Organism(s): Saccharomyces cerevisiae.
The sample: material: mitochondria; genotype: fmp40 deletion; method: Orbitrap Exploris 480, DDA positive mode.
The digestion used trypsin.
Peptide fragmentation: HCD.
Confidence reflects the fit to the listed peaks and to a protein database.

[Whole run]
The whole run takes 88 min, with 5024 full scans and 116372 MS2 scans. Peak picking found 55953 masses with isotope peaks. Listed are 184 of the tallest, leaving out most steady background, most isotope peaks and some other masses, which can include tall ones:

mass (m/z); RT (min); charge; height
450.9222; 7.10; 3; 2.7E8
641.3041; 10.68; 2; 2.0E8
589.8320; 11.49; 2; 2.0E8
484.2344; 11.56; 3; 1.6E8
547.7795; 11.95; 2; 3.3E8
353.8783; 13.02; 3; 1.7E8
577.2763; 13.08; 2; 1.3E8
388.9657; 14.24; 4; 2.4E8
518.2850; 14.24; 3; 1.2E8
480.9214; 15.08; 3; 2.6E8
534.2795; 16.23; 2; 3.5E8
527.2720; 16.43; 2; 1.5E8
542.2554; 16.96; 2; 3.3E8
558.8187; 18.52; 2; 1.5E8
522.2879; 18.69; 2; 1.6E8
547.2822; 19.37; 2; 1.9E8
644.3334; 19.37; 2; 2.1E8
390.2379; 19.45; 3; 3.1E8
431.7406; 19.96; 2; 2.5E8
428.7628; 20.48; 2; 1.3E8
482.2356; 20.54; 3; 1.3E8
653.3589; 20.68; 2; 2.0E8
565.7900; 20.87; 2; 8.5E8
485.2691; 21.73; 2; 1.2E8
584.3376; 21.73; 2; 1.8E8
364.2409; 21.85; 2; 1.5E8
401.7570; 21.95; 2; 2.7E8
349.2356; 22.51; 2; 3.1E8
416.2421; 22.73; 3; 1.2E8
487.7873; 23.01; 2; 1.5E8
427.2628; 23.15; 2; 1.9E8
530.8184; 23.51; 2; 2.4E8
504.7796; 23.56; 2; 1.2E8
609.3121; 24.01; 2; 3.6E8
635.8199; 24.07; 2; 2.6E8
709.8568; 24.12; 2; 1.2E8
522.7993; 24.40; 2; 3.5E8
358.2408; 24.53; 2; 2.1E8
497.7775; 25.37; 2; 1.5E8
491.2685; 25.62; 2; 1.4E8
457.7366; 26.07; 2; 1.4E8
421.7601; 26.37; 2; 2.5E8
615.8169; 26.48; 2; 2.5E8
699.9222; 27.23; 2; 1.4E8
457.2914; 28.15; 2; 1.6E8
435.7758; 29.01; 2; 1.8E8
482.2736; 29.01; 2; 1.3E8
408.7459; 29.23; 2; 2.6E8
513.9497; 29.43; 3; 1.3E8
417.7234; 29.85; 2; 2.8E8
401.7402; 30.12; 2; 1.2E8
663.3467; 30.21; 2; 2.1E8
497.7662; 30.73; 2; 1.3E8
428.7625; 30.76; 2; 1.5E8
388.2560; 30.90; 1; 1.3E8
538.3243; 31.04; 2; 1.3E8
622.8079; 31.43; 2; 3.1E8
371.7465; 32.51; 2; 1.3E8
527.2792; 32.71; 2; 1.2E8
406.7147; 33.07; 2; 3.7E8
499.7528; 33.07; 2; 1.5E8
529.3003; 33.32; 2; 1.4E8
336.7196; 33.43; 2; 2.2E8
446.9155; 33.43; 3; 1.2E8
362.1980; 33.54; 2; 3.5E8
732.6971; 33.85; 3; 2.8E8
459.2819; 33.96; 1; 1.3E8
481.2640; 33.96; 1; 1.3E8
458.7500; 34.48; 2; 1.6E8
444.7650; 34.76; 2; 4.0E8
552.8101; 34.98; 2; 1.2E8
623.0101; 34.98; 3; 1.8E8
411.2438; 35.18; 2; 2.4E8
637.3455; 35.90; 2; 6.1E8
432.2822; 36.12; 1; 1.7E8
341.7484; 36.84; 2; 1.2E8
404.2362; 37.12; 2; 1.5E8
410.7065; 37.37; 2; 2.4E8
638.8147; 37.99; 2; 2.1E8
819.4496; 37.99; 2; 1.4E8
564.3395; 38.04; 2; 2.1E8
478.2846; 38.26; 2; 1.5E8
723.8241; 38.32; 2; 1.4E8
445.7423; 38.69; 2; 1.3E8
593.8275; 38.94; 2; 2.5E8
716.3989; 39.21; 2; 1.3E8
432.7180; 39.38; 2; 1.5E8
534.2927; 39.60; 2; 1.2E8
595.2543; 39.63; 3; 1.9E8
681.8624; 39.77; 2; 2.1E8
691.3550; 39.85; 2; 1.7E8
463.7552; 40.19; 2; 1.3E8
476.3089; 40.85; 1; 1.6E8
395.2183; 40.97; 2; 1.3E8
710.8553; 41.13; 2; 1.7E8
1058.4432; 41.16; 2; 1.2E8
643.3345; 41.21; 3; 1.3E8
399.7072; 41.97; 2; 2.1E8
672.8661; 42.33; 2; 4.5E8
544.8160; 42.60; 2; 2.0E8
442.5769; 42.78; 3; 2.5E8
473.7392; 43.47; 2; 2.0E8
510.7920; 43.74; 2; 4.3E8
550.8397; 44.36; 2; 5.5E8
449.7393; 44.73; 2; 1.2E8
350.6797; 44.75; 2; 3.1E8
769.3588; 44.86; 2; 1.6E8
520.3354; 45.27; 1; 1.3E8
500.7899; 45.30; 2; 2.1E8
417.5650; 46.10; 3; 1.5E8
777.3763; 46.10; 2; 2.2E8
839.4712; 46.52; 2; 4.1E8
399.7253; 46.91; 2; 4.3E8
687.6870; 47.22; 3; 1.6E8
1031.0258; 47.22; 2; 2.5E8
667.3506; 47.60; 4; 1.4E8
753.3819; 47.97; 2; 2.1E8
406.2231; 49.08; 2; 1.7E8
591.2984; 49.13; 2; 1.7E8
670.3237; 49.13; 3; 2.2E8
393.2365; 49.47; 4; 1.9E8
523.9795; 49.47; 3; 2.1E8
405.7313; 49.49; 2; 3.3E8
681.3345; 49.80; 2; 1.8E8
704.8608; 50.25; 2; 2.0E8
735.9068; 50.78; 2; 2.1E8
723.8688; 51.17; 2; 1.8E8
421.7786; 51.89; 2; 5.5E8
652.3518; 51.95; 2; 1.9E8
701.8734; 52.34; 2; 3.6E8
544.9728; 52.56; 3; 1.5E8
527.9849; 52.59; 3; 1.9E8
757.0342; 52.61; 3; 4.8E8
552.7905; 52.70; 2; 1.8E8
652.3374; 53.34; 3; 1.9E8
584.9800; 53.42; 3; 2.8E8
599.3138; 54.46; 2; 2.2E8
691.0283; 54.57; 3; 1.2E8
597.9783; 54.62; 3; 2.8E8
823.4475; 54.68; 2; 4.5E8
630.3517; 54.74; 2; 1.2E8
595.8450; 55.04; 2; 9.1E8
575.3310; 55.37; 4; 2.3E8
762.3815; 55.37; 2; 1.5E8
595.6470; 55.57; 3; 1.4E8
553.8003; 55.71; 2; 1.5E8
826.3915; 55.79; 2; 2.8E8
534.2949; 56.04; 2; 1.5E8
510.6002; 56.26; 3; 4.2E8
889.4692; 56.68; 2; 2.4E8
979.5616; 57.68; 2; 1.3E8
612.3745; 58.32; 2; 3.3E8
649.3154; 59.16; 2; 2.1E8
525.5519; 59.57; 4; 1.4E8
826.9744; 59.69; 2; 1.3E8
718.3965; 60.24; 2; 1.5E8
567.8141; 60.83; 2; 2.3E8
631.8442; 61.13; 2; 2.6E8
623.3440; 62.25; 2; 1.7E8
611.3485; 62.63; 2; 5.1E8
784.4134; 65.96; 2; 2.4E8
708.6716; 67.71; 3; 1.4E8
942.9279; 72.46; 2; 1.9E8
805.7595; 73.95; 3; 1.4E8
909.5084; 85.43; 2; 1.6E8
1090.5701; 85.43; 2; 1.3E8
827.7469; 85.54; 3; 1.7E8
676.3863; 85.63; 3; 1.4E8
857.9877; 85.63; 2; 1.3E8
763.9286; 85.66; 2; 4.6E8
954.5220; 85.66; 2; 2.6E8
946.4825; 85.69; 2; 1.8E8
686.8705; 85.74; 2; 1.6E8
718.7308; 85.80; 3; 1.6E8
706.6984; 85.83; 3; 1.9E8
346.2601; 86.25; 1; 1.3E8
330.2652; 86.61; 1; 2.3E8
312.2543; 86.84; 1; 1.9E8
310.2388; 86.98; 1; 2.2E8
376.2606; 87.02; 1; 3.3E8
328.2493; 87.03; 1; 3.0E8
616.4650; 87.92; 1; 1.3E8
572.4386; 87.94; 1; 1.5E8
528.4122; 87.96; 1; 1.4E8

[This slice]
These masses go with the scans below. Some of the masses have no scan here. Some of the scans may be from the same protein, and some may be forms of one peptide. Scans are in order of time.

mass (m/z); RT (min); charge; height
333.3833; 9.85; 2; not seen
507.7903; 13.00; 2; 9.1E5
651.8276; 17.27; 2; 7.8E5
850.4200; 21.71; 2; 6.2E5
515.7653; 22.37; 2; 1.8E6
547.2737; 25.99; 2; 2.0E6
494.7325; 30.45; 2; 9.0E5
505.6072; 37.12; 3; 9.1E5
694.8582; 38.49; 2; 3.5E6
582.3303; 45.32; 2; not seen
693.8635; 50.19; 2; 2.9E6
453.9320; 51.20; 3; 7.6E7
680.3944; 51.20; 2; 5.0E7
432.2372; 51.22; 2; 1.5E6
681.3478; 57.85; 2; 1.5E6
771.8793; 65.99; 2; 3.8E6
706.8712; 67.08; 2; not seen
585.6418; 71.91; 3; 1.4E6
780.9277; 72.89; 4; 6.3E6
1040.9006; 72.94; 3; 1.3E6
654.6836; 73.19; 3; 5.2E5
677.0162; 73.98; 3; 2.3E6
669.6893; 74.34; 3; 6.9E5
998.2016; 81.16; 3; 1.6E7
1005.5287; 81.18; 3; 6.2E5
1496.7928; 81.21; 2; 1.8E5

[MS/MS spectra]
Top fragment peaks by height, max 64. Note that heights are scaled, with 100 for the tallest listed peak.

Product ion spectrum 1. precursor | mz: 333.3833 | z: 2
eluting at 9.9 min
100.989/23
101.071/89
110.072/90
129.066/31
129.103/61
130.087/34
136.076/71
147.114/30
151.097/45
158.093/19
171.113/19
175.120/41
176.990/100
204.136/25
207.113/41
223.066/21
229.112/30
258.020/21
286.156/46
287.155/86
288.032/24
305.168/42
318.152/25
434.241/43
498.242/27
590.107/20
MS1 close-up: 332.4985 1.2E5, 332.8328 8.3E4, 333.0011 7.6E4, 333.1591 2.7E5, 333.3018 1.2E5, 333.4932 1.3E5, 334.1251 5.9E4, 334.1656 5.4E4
ID: not identified

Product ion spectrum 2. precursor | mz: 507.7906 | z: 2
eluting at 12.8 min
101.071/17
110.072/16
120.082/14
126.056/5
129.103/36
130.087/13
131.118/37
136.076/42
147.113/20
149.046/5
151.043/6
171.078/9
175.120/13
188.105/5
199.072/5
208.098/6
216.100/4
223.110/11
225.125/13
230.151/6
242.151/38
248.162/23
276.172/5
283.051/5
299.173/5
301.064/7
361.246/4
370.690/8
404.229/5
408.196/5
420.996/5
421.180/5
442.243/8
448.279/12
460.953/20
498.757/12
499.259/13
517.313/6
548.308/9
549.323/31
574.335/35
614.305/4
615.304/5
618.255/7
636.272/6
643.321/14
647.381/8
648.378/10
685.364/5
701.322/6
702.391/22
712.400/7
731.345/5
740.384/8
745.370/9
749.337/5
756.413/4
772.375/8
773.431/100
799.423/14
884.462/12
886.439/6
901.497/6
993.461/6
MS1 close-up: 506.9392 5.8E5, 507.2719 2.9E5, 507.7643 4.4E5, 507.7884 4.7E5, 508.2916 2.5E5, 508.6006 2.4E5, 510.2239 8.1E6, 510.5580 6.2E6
ID: LQAQGLQTR
Estimated probability: 99%
Fragment matches: 773.431 -> y(7); 242.151 -> b(2); 574.335 -> y(5); 702.391 -> y(6); 101.071 -> imm(Q); 175.120 -> y(1); 225.125 -> b(2)-NH3; 884.462 -> y(8)-NH3; 442.243 -> y(8)-H2O^2; 517.313 -> y(4); 901.497 -> y(8); 404.229 -> y(3); 685.364 -> y(6)-NH3; 299.173 -> int. QGL; 276.172 -> y(2); 756.413 -> y(7)-NH3

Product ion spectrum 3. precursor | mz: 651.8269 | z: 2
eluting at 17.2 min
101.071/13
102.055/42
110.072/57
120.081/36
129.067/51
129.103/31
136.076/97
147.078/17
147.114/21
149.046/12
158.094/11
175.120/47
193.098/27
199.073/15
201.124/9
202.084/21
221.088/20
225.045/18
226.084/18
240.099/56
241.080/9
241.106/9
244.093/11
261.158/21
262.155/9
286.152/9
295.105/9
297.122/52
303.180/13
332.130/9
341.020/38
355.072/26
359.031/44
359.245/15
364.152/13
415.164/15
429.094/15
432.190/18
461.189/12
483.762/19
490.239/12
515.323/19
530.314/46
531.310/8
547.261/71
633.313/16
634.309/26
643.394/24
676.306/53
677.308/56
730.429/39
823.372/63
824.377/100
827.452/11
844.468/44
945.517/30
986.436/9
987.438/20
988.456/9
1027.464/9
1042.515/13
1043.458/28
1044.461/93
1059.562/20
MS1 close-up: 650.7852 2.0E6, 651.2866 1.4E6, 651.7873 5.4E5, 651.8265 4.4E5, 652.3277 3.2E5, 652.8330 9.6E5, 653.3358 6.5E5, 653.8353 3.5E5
ID: ENNTNSINLQR
Estimated probability: 99%
Fragment matches: 175.120 -> y(1); 530.314 -> y(4); 844.468 -> y(7); 102.055 -> a(1); 730.429 -> y(6); 945.517 -> y(8); 643.394 -> y(5); 1059.562 -> y(9); 226.084 -> b(2)-H2O; 303.180 -> y(2); 101.071 -> imm(Q); 827.452 -> y(7)-NH3; 158.094 -> y(1)-NH3; 244.093 -> b(2); 286.152 -> y(2)-NH3
Probable co-eluting peptide: EQGYFEGNNSR, charge 2, m/z 650.78; its peaks: 262.155 -> y(2); 490.239 -> y(4); 547.261 -> y(5); 676.306 -> y(6); 823.372 -> y(7); 986.436 -> y(8); 1043.458 -> y(9)

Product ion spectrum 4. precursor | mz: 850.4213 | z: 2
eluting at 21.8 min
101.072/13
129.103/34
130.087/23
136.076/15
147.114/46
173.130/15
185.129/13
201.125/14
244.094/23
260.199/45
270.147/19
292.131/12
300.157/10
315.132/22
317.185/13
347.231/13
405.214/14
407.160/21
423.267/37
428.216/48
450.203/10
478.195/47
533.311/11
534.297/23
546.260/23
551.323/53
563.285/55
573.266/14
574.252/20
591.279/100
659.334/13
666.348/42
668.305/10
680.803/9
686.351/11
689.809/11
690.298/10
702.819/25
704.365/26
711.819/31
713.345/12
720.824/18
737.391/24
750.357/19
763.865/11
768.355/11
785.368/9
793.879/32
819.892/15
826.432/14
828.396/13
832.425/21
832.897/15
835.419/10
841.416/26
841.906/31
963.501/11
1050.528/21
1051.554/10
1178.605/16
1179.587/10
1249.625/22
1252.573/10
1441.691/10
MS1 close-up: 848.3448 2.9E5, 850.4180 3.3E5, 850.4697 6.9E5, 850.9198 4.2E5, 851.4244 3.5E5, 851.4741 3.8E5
ID: LSSYAQSHLENTSIK with a sodium ion in place of a proton (+21.982 Da); the site is not settled
Estimated probability: 90%
Fragment matches: 147.114 -> y(1); 260.199 -> y(2); 129.103 -> y(1)-H2O; 793.879 -> y(14)^2; 711.819 -> b(13)-H2O^2; 841.906 -> p-NH3^2; 841.416 -> p-H2O^2; 130.087 -> y(1)-NH3; 1249.625 -> y(11); 1050.528 -> y(9); 750.357 -> y(13)^2; 270.147 -> b(3)-H2O; 720.824 -> b(13)^2; 173.130 -> a(2); 136.076 -> imm(Y); 826.432 -> y(7); 201.125 -> b(2); 347.231 -> y(3); 101.072 -> imm(Q); 713.345 -> y(6); 963.501 -> y(8); 768.355 -> b(14)-H2O^2; 668.305 -> b(12)-H2O^2; 1252.573 -> b(11); 450.203 -> int. SYAQ; 785.368 -> y(14)-NH3^2

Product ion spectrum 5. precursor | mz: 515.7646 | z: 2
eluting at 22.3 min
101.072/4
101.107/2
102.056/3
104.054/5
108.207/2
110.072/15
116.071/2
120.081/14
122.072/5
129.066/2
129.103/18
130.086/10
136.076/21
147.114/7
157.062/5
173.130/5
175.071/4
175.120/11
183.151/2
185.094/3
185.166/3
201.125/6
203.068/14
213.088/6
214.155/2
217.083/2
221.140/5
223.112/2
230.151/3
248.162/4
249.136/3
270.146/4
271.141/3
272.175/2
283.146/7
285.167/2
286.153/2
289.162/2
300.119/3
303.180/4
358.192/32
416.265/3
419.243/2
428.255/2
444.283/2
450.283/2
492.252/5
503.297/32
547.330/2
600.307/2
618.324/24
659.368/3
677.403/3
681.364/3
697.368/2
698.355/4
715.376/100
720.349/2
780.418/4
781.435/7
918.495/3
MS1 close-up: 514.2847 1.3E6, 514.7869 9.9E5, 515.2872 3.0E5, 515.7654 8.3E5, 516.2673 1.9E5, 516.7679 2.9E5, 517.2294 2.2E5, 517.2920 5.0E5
ID: SDIPDSIQR
Estimated probability: 99%
Fragment matches: 715.376 -> y(6); 503.297 -> y(4); 358.192 -> y(6)^2; 618.324 -> y(5); 203.068 -> b(2); 175.120 -> y(1); 213.088 -> int. PD; 201.125 -> int. SI; 173.130 -> int. SI-CO; 175.071 -> a(2); 698.355 -> y(6)-NH3; 101.072 -> imm(Q); 303.180 -> y(2); 185.094 -> int. PD-CO; 300.119 -> int. PDS; 416.265 -> y(3); 286.153 -> y(2)-NH3; 697.368 -> y(6)-H2O; 285.167 -> y(2)-H2O

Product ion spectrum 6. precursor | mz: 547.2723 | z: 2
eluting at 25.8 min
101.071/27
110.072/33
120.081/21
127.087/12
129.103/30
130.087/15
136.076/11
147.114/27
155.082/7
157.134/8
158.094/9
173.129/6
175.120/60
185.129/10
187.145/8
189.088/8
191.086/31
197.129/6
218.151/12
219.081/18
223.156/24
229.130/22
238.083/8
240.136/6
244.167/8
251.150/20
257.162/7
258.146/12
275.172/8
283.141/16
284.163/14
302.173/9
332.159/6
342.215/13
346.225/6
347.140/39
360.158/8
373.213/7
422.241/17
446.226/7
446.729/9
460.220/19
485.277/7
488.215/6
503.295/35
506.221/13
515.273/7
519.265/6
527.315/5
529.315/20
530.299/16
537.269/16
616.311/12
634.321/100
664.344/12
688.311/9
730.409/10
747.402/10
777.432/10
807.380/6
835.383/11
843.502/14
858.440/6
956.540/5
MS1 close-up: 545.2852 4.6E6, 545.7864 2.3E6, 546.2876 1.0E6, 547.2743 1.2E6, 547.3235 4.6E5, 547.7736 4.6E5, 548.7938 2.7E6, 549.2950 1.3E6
ID: M(+15.99)AQIPN(+0.98)FQK
Estimated probability: 99%
Fragment matches: 634.321 -> y(5); 347.140 -> b(3); 191.086 -> a(2); 129.103 -> y(1)-H2O; 101.071 -> imm(Q); 147.114 -> y(1); 120.081 -> imm(F); 460.220 -> b(4); 219.081 -> b(2); 422.241 -> y(3); 283.141 -> b(3)-CH4SO; 537.269 -> y(4); 130.087 -> y(1)-NH3; 258.146 -> y(2)-NH3; 747.402 -> y(6); 275.172 -> y(2); 360.158 -> int. PN(+0.98)F; 257.162 -> y(2)-H2O; 515.273 -> p-CH4SO^2; 155.082 -> b(2)-CH4SO; 488.215 -> int. PN(+0.98)FQ; 858.440 -> y(7)-NH3

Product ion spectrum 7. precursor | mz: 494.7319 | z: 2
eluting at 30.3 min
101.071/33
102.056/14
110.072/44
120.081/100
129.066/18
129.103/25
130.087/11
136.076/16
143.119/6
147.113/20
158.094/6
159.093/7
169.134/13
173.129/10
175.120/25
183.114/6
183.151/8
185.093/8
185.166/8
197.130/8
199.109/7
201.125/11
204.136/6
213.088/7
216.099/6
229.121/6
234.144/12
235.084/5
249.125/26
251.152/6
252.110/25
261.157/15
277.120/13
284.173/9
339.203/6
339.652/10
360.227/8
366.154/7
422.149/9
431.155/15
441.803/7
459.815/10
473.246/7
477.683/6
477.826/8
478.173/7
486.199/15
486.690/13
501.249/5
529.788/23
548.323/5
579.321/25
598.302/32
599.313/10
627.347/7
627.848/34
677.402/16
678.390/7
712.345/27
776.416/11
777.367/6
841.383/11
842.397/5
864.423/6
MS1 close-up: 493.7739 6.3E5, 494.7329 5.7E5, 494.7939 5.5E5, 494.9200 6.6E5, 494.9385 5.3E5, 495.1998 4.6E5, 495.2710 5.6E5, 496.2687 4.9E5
ID: FENPYYR
Estimated probability: 99%
Fragment matches: 120.081 -> imm(F); 598.302 -> y(4); 712.345 -> y(5); 249.125 -> a(2); 175.120 -> y(1); 136.076 -> imm(Y); 102.056 -> imm(E); 277.120 -> b(2); 841.383 -> y(6); 158.094 -> y(1)-NH3; 501.249 -> y(3)

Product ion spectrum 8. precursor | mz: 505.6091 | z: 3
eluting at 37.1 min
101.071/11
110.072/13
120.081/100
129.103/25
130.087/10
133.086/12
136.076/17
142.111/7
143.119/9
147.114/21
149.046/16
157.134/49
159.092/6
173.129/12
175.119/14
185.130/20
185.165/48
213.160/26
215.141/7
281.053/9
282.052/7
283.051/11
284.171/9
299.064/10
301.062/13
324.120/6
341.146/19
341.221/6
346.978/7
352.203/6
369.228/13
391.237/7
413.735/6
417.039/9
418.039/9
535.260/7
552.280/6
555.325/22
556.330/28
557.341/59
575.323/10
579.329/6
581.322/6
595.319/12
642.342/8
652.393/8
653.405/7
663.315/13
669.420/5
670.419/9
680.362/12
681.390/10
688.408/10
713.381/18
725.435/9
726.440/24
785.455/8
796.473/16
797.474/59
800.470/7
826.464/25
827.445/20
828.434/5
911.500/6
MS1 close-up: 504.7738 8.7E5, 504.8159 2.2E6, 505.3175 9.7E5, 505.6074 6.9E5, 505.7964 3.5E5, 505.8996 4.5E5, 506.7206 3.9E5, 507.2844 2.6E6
ID: KYVPSIFQQNYK
Estimated probability: 90%
Fragment matches: 120.081 -> imm(F); 129.103 -> y(1)-H2O; 147.114 -> y(1); 136.076 -> imm(Y); 663.315 -> y(5)-NH3; 101.071 -> imm(Q); 688.408 -> b(6); 575.323 -> b(5); 130.087 -> y(1)-NH3; 391.237 -> b(3); 535.260 -> y(4)-NH3; 552.280 -> y(4)
Probable co-eluting peptide: VLAGISVPPR, charge 2, m/z 504.82; its peaks: 175.119 -> y(1); 213.160 -> b(2); 341.221 -> b(4); 369.228 -> y(3); 555.325 -> y(5); 725.435 -> y(7); 796.473 -> y(8)

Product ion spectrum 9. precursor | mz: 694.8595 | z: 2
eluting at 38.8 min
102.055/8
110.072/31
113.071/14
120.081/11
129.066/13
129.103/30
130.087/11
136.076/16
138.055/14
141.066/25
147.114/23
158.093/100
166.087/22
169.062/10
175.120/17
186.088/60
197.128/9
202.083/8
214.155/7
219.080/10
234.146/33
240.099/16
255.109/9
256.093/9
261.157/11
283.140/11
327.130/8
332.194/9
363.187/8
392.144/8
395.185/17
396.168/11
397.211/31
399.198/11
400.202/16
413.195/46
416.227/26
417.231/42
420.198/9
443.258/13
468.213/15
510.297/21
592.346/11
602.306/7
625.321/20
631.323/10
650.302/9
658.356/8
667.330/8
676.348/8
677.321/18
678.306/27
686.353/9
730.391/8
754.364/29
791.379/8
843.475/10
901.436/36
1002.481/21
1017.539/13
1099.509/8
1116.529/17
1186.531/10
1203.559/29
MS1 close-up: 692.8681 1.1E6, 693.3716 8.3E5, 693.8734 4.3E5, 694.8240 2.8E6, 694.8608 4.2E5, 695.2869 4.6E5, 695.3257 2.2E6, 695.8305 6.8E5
ID: QLQDLLSSENNK
Estimated probability: 90%
Fragment matches: 129.103 -> y(1)-H2O; 678.306 -> y(6); 147.114 -> y(1); 1002.481 -> y(9)-NH3; 468.213 -> b(4)-NH3; 130.087 -> y(1)-NH3; 261.157 -> y(2); 686.353 -> p-NH3^2; 791.379 -> y(7); 102.055 -> imm(E); 214.155 -> a(2)
Probable co-eluting peptide: NASNTFEDIYSK, charge 2, m/z 694.82; its peaks: 186.088 -> b(2); 234.146 -> y(2); 397.211 -> y(3); 625.321 -> y(5); 754.364 -> y(6); 901.436 -> y(7); 1203.559 -> y(10)

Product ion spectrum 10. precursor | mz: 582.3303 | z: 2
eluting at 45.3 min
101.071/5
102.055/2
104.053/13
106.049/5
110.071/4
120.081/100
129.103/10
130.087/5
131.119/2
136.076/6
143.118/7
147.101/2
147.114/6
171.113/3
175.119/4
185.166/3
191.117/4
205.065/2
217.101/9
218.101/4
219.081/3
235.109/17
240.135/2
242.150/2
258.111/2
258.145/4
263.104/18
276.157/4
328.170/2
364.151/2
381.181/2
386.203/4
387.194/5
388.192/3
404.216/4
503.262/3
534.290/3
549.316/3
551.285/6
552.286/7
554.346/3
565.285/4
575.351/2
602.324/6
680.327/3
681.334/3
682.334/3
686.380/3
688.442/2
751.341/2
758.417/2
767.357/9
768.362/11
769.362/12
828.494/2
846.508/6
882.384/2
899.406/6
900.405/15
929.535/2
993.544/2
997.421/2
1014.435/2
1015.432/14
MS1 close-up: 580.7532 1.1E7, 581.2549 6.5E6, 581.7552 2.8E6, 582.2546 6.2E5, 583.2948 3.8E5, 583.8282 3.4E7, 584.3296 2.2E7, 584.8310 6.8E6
ID: GIM(+15.99)GTLSTIVR
Estimated probability: 90%
Fragment matches: 104.053 -> imm(M); 143.118 -> a(2); 846.508 -> y(8); 175.119 -> y(1); 171.113 -> b(2); 575.351 -> y(5); 688.442 -> y(6); 828.494 -> y(8)-H2O; 993.544 -> y(9)

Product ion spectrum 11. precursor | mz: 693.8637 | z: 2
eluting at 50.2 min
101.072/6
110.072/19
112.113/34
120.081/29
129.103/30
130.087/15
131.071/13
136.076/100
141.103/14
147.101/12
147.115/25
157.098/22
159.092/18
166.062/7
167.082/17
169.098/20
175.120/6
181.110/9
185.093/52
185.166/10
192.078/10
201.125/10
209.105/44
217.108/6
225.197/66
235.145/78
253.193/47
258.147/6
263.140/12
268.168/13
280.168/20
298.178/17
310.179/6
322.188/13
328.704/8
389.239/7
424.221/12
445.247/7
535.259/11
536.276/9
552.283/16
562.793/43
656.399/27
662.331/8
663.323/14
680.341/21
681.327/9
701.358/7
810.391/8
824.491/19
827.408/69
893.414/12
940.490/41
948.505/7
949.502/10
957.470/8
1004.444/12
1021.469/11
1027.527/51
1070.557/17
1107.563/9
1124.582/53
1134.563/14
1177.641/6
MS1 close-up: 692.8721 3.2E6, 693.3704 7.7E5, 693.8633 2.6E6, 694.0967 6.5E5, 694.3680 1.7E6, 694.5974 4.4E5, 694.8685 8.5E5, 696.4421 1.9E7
Relative to scan 8, the neutral mass is about 128.09 Da lighter. Recurring here: scan 8's y(1) and y(4). Moved by the same mass: scan 8's b(3) to 263.140 (b(2) here).
ID: YVPSIFQQNYK
Estimated probability: 90%
Fragment matches: 136.076 -> imm(Y); 235.145 -> a(2); 827.408 -> y(6); 1124.582 -> y(9); 185.093 -> int. PS; 1027.527 -> y(8); 562.793 -> y(9)^2; 940.490 -> y(7); 129.103 -> y(1)-H2O; 120.081 -> imm(F); 147.115 -> y(1); 157.098 -> int. PS-CO; 680.341 -> y(5); 280.168 -> int. PSI-H2O; 167.082 -> int. PS-H2O; 298.178 -> int. PSI; 552.283 -> y(4); 130.087 -> y(1)-NH3; 663.323 -> y(5)-NH3; 424.221 -> y(3); 263.140 -> b(2); 535.259 -> y(4)-NH3; 201.125 -> int. SI; 1107.563 -> y(9)-NH3; 810.391 -> y(6)-NH3; 445.247 -> int. PSIF; 101.072 -> imm(Q); 310.179 -> y(2)

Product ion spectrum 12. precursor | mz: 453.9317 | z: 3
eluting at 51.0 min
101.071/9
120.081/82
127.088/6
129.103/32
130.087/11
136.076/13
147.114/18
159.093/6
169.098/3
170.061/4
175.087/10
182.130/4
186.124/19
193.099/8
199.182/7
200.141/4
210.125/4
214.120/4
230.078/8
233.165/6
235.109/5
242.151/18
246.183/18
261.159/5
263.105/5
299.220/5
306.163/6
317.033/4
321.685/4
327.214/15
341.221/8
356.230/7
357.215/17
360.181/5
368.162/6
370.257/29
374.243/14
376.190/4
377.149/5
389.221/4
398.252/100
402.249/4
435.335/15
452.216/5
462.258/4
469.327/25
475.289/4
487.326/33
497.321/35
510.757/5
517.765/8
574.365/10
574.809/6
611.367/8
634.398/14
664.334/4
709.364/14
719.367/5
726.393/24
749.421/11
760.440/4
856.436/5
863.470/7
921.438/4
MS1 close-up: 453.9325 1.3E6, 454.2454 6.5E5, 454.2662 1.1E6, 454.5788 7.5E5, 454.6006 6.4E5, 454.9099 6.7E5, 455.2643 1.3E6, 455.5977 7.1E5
ID: RGLAVNDFLQVK
Estimated probability: 99%
Fragment matches: 398.252 -> b(4); 120.081 -> imm(F); 497.321 -> b(5); 487.326 -> y(4); 129.103 -> y(1)-H2O; 370.257 -> a(4); 469.327 -> a(5); 726.393 -> b(7); 186.124 -> int. VN-CO; 242.151 -> int. LQ; 147.114 -> y(1); 246.183 -> y(2); 357.215 -> y(3)-NH3; 327.214 -> b(3); 634.398 -> y(5); 374.243 -> y(3); 709.364 -> b(7)-NH3; 130.087 -> y(1)-NH3; 749.421 -> y(6); 101.071 -> imm(Q); 230.078 -> int. ND; 611.367 -> b(6); 341.221 -> int. LQV; 356.230 -> y(3)-H2O; 863.470 -> y(7); 233.165 -> int. FL-CO; 263.105 -> int. DF; 377.149 -> int. NDF; 856.436 -> b(8)-NH3; 261.159 -> int. FL; 235.109 -> int. DF-CO; 299.220 -> a(3); 214.120 -> int. VN; 376.190 -> int. DFL; 389.221 -> int. FLQ

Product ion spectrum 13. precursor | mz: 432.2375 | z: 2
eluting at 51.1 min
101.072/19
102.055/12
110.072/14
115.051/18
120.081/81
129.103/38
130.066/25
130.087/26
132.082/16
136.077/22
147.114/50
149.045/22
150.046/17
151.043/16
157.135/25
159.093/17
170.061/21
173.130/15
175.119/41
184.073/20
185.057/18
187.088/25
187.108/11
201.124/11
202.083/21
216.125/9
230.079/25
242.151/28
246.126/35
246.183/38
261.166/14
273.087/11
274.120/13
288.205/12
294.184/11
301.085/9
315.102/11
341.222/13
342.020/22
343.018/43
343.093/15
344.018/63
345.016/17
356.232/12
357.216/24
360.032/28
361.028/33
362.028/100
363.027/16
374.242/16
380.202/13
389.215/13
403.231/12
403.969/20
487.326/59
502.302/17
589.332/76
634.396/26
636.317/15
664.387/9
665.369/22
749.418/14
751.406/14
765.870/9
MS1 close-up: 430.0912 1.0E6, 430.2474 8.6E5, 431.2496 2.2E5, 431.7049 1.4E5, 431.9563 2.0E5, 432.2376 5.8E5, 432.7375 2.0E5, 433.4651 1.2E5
Against scan 12, this peptide measures about 496.31 Da lighter. The two peak together, so the shorter may have broken off the longer in the ion source. The peaks in common include scan 12's y(1), y(2), y(3), y(4), y(5) and y(6). Moved by the same mass: scan 12's b(7) to 230.079 (b(2) here).
ID: NDFLQVK
Estimated probability: 99%
Fragment matches: 120.081 -> imm(F); 487.326 -> y(4); 147.114 -> y(1); 129.103 -> y(1)-H2O; 246.183 -> y(2); 130.087 -> y(1)-NH3; 634.396 -> y(5); 230.079 -> b(2); 357.216 -> y(3)-NH3; 202.083 -> a(2); 101.072 -> imm(Q); 374.242 -> y(3); 749.418 -> y(6); 341.222 -> int. LQV; 356.232 -> y(3)-H2O

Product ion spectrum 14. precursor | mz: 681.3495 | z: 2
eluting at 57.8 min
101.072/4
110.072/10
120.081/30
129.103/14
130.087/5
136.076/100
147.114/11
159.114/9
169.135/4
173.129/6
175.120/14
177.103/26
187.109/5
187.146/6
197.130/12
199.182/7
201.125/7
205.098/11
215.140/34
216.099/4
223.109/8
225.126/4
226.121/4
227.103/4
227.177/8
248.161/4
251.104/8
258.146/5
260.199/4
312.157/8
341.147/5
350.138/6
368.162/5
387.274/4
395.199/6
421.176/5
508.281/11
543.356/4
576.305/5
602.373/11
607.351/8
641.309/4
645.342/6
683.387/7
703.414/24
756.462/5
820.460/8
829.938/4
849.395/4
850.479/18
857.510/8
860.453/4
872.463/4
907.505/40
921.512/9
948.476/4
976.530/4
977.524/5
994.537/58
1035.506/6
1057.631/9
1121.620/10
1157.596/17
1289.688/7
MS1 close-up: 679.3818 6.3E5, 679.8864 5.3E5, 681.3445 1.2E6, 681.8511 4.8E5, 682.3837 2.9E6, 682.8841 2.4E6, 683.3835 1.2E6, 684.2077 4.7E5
ID: GFYSGFTTNLVR
Estimated probability: 99%
Fragment matches: 136.076 -> imm(Y); 994.537 -> y(9); 907.505 -> y(8); 120.081 -> imm(F); 177.103 -> a(2); 703.414 -> y(6); 850.479 -> y(7); 1157.596 -> y(10); 175.120 -> y(1); 205.098 -> b(2); 602.373 -> y(5); 223.109 -> int. YS-CO; 251.104 -> int. YS; 368.162 -> b(3); 976.530 -> y(9)-H2O; 387.274 -> y(3); 216.099 -> int. TN

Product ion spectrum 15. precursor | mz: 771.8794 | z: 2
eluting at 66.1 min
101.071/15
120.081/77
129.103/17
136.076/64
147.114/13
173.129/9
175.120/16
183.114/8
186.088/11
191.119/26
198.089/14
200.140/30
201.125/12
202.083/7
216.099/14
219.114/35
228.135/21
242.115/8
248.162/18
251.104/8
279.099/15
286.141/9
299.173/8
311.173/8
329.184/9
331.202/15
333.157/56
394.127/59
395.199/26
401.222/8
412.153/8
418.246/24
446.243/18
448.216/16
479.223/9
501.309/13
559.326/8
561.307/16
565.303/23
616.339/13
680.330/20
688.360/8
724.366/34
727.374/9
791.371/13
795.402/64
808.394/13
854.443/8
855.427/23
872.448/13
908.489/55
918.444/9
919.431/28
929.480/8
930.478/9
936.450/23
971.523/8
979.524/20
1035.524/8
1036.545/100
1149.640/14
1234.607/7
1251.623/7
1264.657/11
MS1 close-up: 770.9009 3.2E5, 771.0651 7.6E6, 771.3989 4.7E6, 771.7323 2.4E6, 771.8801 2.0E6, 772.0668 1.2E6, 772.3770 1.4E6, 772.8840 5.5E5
ID: YN(+0.98)DLGALAYLGSER
Estimated probability: 98%
Fragment matches: 1036.545 -> y(10); 795.402 -> y(7); 136.076 -> imm(Y); 394.127 -> b(3); 908.489 -> y(8); 724.366 -> y(6); 979.524 -> y(9); 448.216 -> y(4); 175.120 -> y(1); 561.307 -> y(5); 279.099 -> b(2); 1149.640 -> y(11); 1264.657 -> y(12); 286.141 -> int. DLG; 251.104 -> a(2)

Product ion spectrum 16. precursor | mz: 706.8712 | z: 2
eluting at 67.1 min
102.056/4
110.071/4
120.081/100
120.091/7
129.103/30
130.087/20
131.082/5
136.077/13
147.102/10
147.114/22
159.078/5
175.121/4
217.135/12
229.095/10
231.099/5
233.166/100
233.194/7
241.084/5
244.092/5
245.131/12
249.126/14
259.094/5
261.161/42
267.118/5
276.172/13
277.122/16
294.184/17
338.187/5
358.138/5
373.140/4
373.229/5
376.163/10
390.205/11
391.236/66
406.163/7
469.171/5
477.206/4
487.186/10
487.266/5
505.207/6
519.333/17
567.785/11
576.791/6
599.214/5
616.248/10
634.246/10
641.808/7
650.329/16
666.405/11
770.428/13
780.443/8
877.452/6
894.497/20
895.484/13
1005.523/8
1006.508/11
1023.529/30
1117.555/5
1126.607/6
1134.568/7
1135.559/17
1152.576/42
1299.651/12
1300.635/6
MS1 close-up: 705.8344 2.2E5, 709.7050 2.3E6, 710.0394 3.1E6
ID: LFEENNFKPFK
Estimated probability: 99%
Fragment matches: 120.081 -> imm(F); 233.166 -> a(2); 391.236 -> y(3); 261.161 -> b(2); 1152.576 -> y(9); 129.103 -> y(1)-H2O; 1023.529 -> y(8); 147.114 -> y(1); 894.497 -> y(7); 130.087 -> y(1)-NH3; 294.184 -> y(2); 519.333 -> y(4); 1135.559 -> y(9)-NH3; 277.122 -> int. FE; 650.329 -> y(10)^2; 249.126 -> int. FE-CO; 276.172 -> y(2)-H2O; 1299.651 -> y(10); 245.131 -> int. PF; 217.135 -> int. PF-CO; 666.405 -> y(5); 1006.508 -> y(8)-NH3; 390.205 -> b(3); 567.785 -> y(9)-H2O^2; 229.095 -> int. NN; 376.163 -> int. NNF; 780.443 -> y(6); 1005.523 -> y(8)-H2O; 641.808 -> y(10)-NH3^2; 1134.568 -> y(9)-H2O; 406.163 -> int. FEE; 505.207 -> int. ENNF; 576.791 -> y(9)^2; 877.452 -> y(7)-NH3; 244.092 -> int. EN; 358.138 -> int. ENN; 259.094 -> int. EE; 231.099 -> int. EE-CO; 373.229 -> y(3)-H2O; 241.084 -> int. EE-H2O; 102.056 -> imm(E); 373.140 -> int. EEN

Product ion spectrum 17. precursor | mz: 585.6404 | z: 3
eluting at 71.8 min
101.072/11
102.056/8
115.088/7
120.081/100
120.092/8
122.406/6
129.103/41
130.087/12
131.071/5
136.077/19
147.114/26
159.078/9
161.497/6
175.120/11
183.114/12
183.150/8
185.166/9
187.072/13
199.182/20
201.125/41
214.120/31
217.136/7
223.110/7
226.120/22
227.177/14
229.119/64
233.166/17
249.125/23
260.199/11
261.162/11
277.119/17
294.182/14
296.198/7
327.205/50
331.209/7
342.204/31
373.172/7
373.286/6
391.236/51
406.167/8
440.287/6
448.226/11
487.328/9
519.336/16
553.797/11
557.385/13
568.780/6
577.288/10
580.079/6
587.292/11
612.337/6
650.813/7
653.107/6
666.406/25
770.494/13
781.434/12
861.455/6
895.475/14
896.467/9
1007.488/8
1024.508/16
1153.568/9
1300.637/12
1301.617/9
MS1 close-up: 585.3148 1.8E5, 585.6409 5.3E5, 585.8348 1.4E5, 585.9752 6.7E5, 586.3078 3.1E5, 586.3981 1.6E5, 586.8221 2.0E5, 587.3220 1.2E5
Compared with scan 16, the neutral mass is about 342.17 Da heavier. The peaks in common include that scan's y(1), y(2), y(3), y(4) and y(5).
ID: IDLLFEENN(+0.98)FKPFK
Estimated probability: 98%
Fragment matches: 120.081 -> imm(F); 229.119 -> b(2); 391.236 -> y(3); 201.125 -> a(2); 129.103 -> y(1)-H2O; 342.204 -> b(3); 147.114 -> y(1); 666.406 -> y(5); 249.125 -> int. FE-CO; 199.182 -> int. LL-CO; 233.166 -> int. LF-CO; 277.119 -> int. FE; 519.336 -> y(4); 1024.508 -> y(8); 895.475 -> y(7); 227.177 -> int. LL; 294.182 -> y(2); 1300.637 -> y(10); 781.434 -> y(6); 130.087 -> y(1)-NH3; 261.162 -> int. LF; 577.288 -> y(9)^2; 1153.568 -> y(9); 102.056 -> imm(E); 406.167 -> int. FEE; 1007.488 -> y(8)-NH3; 650.813 -> y(10)^2; 568.780 -> y(9)-NH3^2

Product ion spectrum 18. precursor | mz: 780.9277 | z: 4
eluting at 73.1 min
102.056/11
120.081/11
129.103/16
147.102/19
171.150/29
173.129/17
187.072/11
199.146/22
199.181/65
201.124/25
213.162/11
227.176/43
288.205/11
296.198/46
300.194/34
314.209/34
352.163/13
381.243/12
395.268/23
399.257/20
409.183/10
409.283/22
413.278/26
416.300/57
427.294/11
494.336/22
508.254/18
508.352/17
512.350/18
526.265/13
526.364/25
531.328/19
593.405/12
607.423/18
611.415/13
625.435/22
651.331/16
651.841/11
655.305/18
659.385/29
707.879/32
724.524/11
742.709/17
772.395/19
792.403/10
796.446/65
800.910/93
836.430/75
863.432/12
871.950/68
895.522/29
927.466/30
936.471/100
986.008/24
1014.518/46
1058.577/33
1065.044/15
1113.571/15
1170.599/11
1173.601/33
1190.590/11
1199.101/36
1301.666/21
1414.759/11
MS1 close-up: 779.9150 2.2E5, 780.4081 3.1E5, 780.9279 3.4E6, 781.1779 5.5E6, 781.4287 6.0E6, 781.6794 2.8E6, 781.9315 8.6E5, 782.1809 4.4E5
ID: LLSIVVVGGGPTGVEAAGELQDYVHQDLRK
Estimated probability: 99%
Fragment matches: 936.471 -> y(16)^2; 800.910 -> y(13)^2; 836.430 -> y(14)^2; 871.950 -> y(15)^2; 796.446 -> y(6); 199.181 -> a(2); 416.300 -> y(3); 1014.518 -> y(18)^2; 296.198 -> b(3)-H2O; 227.176 -> b(2); 1199.101 -> y(23)^2; 314.209 -> b(3); 300.194 -> int. SIV; 1058.577 -> y(8); 1173.601 -> y(9); 707.879 -> y(11)^2; 927.466 -> y(16)-H2O^2; 171.150 -> int. VV-CO; 659.385 -> y(5); 895.522 -> y(7); 413.278 -> int. LSIV; 201.124 -> int. LS; 526.364 -> b(5); 986.008 -> y(17)^2; 199.146 -> int. VV; 409.283 -> b(4)-H2O; 625.435 -> b(6); 1301.666 -> y(10); 772.395 -> y(12)^2; 531.328 -> y(4); 607.423 -> b(6)-H2O; 742.709 -> y(20)^3; 173.129 -> int. LS-CO; 508.352 -> b(5)-H2O; 129.103 -> y(1)-H2O; 651.331 -> y(10)^2; 1065.044 -> y(19)^2; 1113.571 -> y(20)^2; 863.432 -> y(15)-NH3^2; 102.056 -> imm(E); 1414.759 -> y(11); 213.162 -> int. IV; 1190.590 -> y(23)-NH3^2; 427.294 -> b(4); 187.072 -> int. GE; 1170.599 -> y(22)^2; 792.403 -> y(13)-NH3^2

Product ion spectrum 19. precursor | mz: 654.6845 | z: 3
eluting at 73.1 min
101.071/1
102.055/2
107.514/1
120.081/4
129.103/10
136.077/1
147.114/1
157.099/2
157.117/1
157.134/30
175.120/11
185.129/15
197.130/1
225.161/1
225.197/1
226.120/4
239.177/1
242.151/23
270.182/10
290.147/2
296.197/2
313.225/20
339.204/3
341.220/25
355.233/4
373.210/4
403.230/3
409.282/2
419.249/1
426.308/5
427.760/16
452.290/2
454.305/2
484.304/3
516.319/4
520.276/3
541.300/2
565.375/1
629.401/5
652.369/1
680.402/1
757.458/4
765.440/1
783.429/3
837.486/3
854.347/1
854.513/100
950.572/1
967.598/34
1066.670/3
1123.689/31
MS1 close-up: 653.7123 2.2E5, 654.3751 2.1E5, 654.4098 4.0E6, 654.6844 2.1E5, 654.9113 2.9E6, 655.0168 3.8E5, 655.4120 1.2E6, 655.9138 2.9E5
ID: KDTPVIEVADNFIFPEK
Estimated probability: 90%
Fragment matches: 129.103 -> y(1)-H2O; 120.081 -> imm(F); 373.210 -> y(3); 226.120 -> b(2)-H2O; 783.429 -> b(7); 520.276 -> y(4); 541.300 -> b(5); 102.055 -> imm(E); 147.114 -> y(1)

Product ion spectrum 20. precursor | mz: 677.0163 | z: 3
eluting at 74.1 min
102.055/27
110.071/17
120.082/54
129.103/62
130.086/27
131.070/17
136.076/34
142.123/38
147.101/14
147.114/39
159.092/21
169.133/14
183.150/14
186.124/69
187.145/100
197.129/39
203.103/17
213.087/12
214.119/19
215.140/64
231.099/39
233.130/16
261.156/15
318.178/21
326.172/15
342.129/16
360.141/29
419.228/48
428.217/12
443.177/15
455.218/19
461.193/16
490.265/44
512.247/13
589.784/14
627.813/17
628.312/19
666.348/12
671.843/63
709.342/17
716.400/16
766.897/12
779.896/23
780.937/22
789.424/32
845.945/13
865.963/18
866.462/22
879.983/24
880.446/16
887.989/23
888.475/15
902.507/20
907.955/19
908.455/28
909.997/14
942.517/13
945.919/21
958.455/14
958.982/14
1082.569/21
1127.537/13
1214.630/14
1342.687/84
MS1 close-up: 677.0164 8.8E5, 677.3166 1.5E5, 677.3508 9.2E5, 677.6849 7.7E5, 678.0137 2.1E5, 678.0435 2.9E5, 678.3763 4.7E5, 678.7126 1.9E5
ID: no peptide assigned

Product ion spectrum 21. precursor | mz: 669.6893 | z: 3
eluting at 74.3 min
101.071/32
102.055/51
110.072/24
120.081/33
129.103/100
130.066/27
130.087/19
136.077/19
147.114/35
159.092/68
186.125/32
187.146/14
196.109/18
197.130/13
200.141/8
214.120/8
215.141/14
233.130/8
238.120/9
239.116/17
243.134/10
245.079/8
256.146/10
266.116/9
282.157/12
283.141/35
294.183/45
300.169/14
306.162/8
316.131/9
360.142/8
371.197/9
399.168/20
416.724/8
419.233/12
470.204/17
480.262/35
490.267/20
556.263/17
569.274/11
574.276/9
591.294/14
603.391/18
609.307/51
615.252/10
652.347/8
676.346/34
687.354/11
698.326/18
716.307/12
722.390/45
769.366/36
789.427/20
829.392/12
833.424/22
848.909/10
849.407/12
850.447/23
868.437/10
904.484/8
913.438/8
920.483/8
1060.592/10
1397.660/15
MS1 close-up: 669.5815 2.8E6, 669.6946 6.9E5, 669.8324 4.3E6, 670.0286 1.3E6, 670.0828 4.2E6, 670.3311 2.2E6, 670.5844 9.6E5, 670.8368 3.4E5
ID: ITEETIPYGTLIWATGNK
Estimated probability: 99%
Fragment matches: 129.103 -> y(1)-H2O; 159.092 -> imm(W); 102.055 -> imm(E); 147.114 -> y(1); 676.346 -> y(6); 490.267 -> y(5); 789.427 -> y(7); 130.087 -> y(1)-NH3; 136.077 -> imm(Y); 556.263 -> b(5)-H2O; 187.146 -> a(2); 300.169 -> y(3)-H2O; 215.141 -> b(2); 197.130 -> b(2)-H2O; 419.233 -> y(4); 687.354 -> b(6); 1060.592 -> y(10); 574.276 -> b(5); 360.142 -> int. TEE; 652.347 -> y(12)-NH3^2

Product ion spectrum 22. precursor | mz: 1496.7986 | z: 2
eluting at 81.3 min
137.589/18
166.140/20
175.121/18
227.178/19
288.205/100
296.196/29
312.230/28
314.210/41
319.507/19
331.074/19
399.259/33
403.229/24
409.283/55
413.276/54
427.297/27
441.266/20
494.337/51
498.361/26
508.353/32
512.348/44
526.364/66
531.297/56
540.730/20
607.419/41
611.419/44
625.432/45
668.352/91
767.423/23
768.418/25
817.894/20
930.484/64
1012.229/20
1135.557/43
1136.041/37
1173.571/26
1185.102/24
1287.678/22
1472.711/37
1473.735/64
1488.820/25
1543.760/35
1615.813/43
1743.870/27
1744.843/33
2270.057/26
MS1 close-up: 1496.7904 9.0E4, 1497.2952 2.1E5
Against scan 18, the neutral mass is about 128.10 Da lighter. Shared peaks include that scan's b(2), b(3), b(4), b(5) and b(6). Moved by the same mass: that scan's y(3) to 288.205 (y(2) here), y(4) to 403.229 (y(3) here), y(5) to 531.297 (y(4) here), y(6) to 668.352 (y(5) here), y(7) to 767.423 (y(6) here).
ID: LLSIVVVGGGPTGVEAAGELQDYVHQDLR
Estimated probability: 99%
Fragment matches: 288.205 -> y(2); 668.352 -> y(5); 526.364 -> b(5); 930.484 -> y(7); 531.297 -> y(4); 409.283 -> b(4)-H2O; 413.276 -> int. LSIV; 625.432 -> b(6); 607.419 -> b(6)-H2O; 314.210 -> b(3); 1472.711 -> y(12); 1543.760 -> y(13); 508.353 -> b(5)-H2O; 296.196 -> b(3)-H2O; 312.230 -> int. IVV; 427.297 -> b(4); 1173.571 -> y(9); 403.229 -> y(3); 767.423 -> y(6); 227.178 -> b(2); 175.121 -> y(1)

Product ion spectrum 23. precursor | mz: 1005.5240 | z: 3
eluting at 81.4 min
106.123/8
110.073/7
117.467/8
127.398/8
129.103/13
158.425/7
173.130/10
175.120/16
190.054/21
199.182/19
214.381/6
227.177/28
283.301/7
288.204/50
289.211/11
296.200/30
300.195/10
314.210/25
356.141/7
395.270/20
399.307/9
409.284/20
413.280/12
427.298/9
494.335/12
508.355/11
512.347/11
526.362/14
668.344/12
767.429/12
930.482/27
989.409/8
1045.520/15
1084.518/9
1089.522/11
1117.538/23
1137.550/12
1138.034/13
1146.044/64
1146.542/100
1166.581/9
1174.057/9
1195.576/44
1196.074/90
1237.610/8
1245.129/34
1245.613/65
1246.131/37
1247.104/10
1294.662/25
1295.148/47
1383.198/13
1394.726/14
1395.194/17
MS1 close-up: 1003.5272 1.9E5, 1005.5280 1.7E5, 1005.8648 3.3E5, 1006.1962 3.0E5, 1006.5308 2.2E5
ID: LLSIVVVGGGPTGVEAAGELQDYVHQDLR with a sodium ion in place of a proton (+21.982 Da) (unlocalised)
Estimated probability: 40%
Fragment matches: 1146.542 -> y(22)^2 isotope; 1196.074 -> y(23)^2 isotope; 1146.044 -> y(22)^2; 288.204 -> y(2); 1195.576 -> y(23)^2; 1245.129 -> y(24)^2; 296.200 -> b(3)-H2O; 227.177 -> b(2); 930.482 -> y(7); 314.210 -> b(3); 1294.662 -> y(25)^2; 1117.538 -> y(21)^2; 409.284 -> b(4)-H2O; 199.182 -> a(2); 175.120 -> y(1); 1045.520 -> y(8); 526.362 -> b(5); 1394.726 -> y(27)^2; 413.280 -> int. LSIV; 1137.550 -> y(22)-NH3^2; 767.429 -> y(6); 668.344 -> y(5); 508.355 -> b(5)-H2O; 300.195 -> int. SIV; 427.298 -> b(4); 110.073 -> imm(H)

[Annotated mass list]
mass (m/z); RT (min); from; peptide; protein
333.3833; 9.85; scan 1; unknown; -
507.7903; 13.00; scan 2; LQAQGLQTR; YIA6
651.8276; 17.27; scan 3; ENNTNSINLQR; YIA6
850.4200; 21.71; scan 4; LSSYAQSHLENTSIK + a sodium ion in place of a proton (+21.982 Da) (site open); NDI1
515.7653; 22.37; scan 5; SDIPDSIQR; YIA6
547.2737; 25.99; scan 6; M(+15.99)AQIPN(+0.98)FQK; NDI1
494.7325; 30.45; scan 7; FENPYYR; YIA6
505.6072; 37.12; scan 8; KYVPSIFQQNYK; AIM11
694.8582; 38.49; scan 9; QLQDLLSSENNK; AIM11
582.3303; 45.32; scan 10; GIM(+15.99)GTLSTIVR; YIA6
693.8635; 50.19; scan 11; YVPSIFQQNYK; AIM11
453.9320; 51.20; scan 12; RGLAVNDFLQVK; NDI1
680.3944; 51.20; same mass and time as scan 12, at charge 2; RGLAVNDFLQVK; NDI1
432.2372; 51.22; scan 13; NDFLQVK; NDI1
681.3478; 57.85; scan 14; GFYSGFTTNLVR; YIA6
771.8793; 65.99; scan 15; YN(+0.98)DLGALAYLGSER; NDI1
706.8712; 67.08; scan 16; LFEENNFKPFK; NDI1
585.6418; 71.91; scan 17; IDLLFEENN(+0.98)FKPFK; NDI1
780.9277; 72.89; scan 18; LLSIVVVGGGPTGVEAAGELQDYVHQDLRK; NDI1
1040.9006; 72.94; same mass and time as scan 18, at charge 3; LLSIVVVGGGPTGVEAAGELQDYVHQDLRK; NDI1
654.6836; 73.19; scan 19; KDTPVIEVADNFIFPEK; CHA1
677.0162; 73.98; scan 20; unknown; -
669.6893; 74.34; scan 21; ITEETIPYGTLIWATGNK; NDI1
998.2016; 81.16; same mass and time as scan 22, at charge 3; LLSIVVVGGGPTGVEAAGELQDYVHQDLR; NDI1
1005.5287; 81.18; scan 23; LLSIVVVGGGPTGVEAAGELQDYVHQDLR and a sodium ion in place of a proton (+21.982 Da), position not fixed by the fragments (only a guess); NDI1, if the peptide is right
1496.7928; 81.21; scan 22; LLSIVVVGGGPTGVEAAGELQDYVHQDLR; NDI1

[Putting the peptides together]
- Scans 2, 3, 5, 7, 10 and 14: 6 peptides of Mitochondrial nicotinamide adenine dinucleotide transporter 1 (YIA6, P40556). These scans cover residues 105-131, 270-280, 310-318 and 335-346 of its 373 residues.
- Scans 4, 6, 12, 13, 15, 16, 17, 18, 21 and 22: 10 peptides of Rotenone-insensitive NADH-ubiquinone oxidoreductase, mitochondrial (NDI1, P32340). These scans cover residues 228-257, 285-299, 325-342, 362-373, 410-418 and 427-454 of its 513 residues. Scan 23 may belong here too.
- Scans 8, 9 and 11: 3 peptides of Altered inheritance of mitochondria protein 11 (AIM11, P87275). These scans cover residues 41-52 and 126-137 of its 137 residues.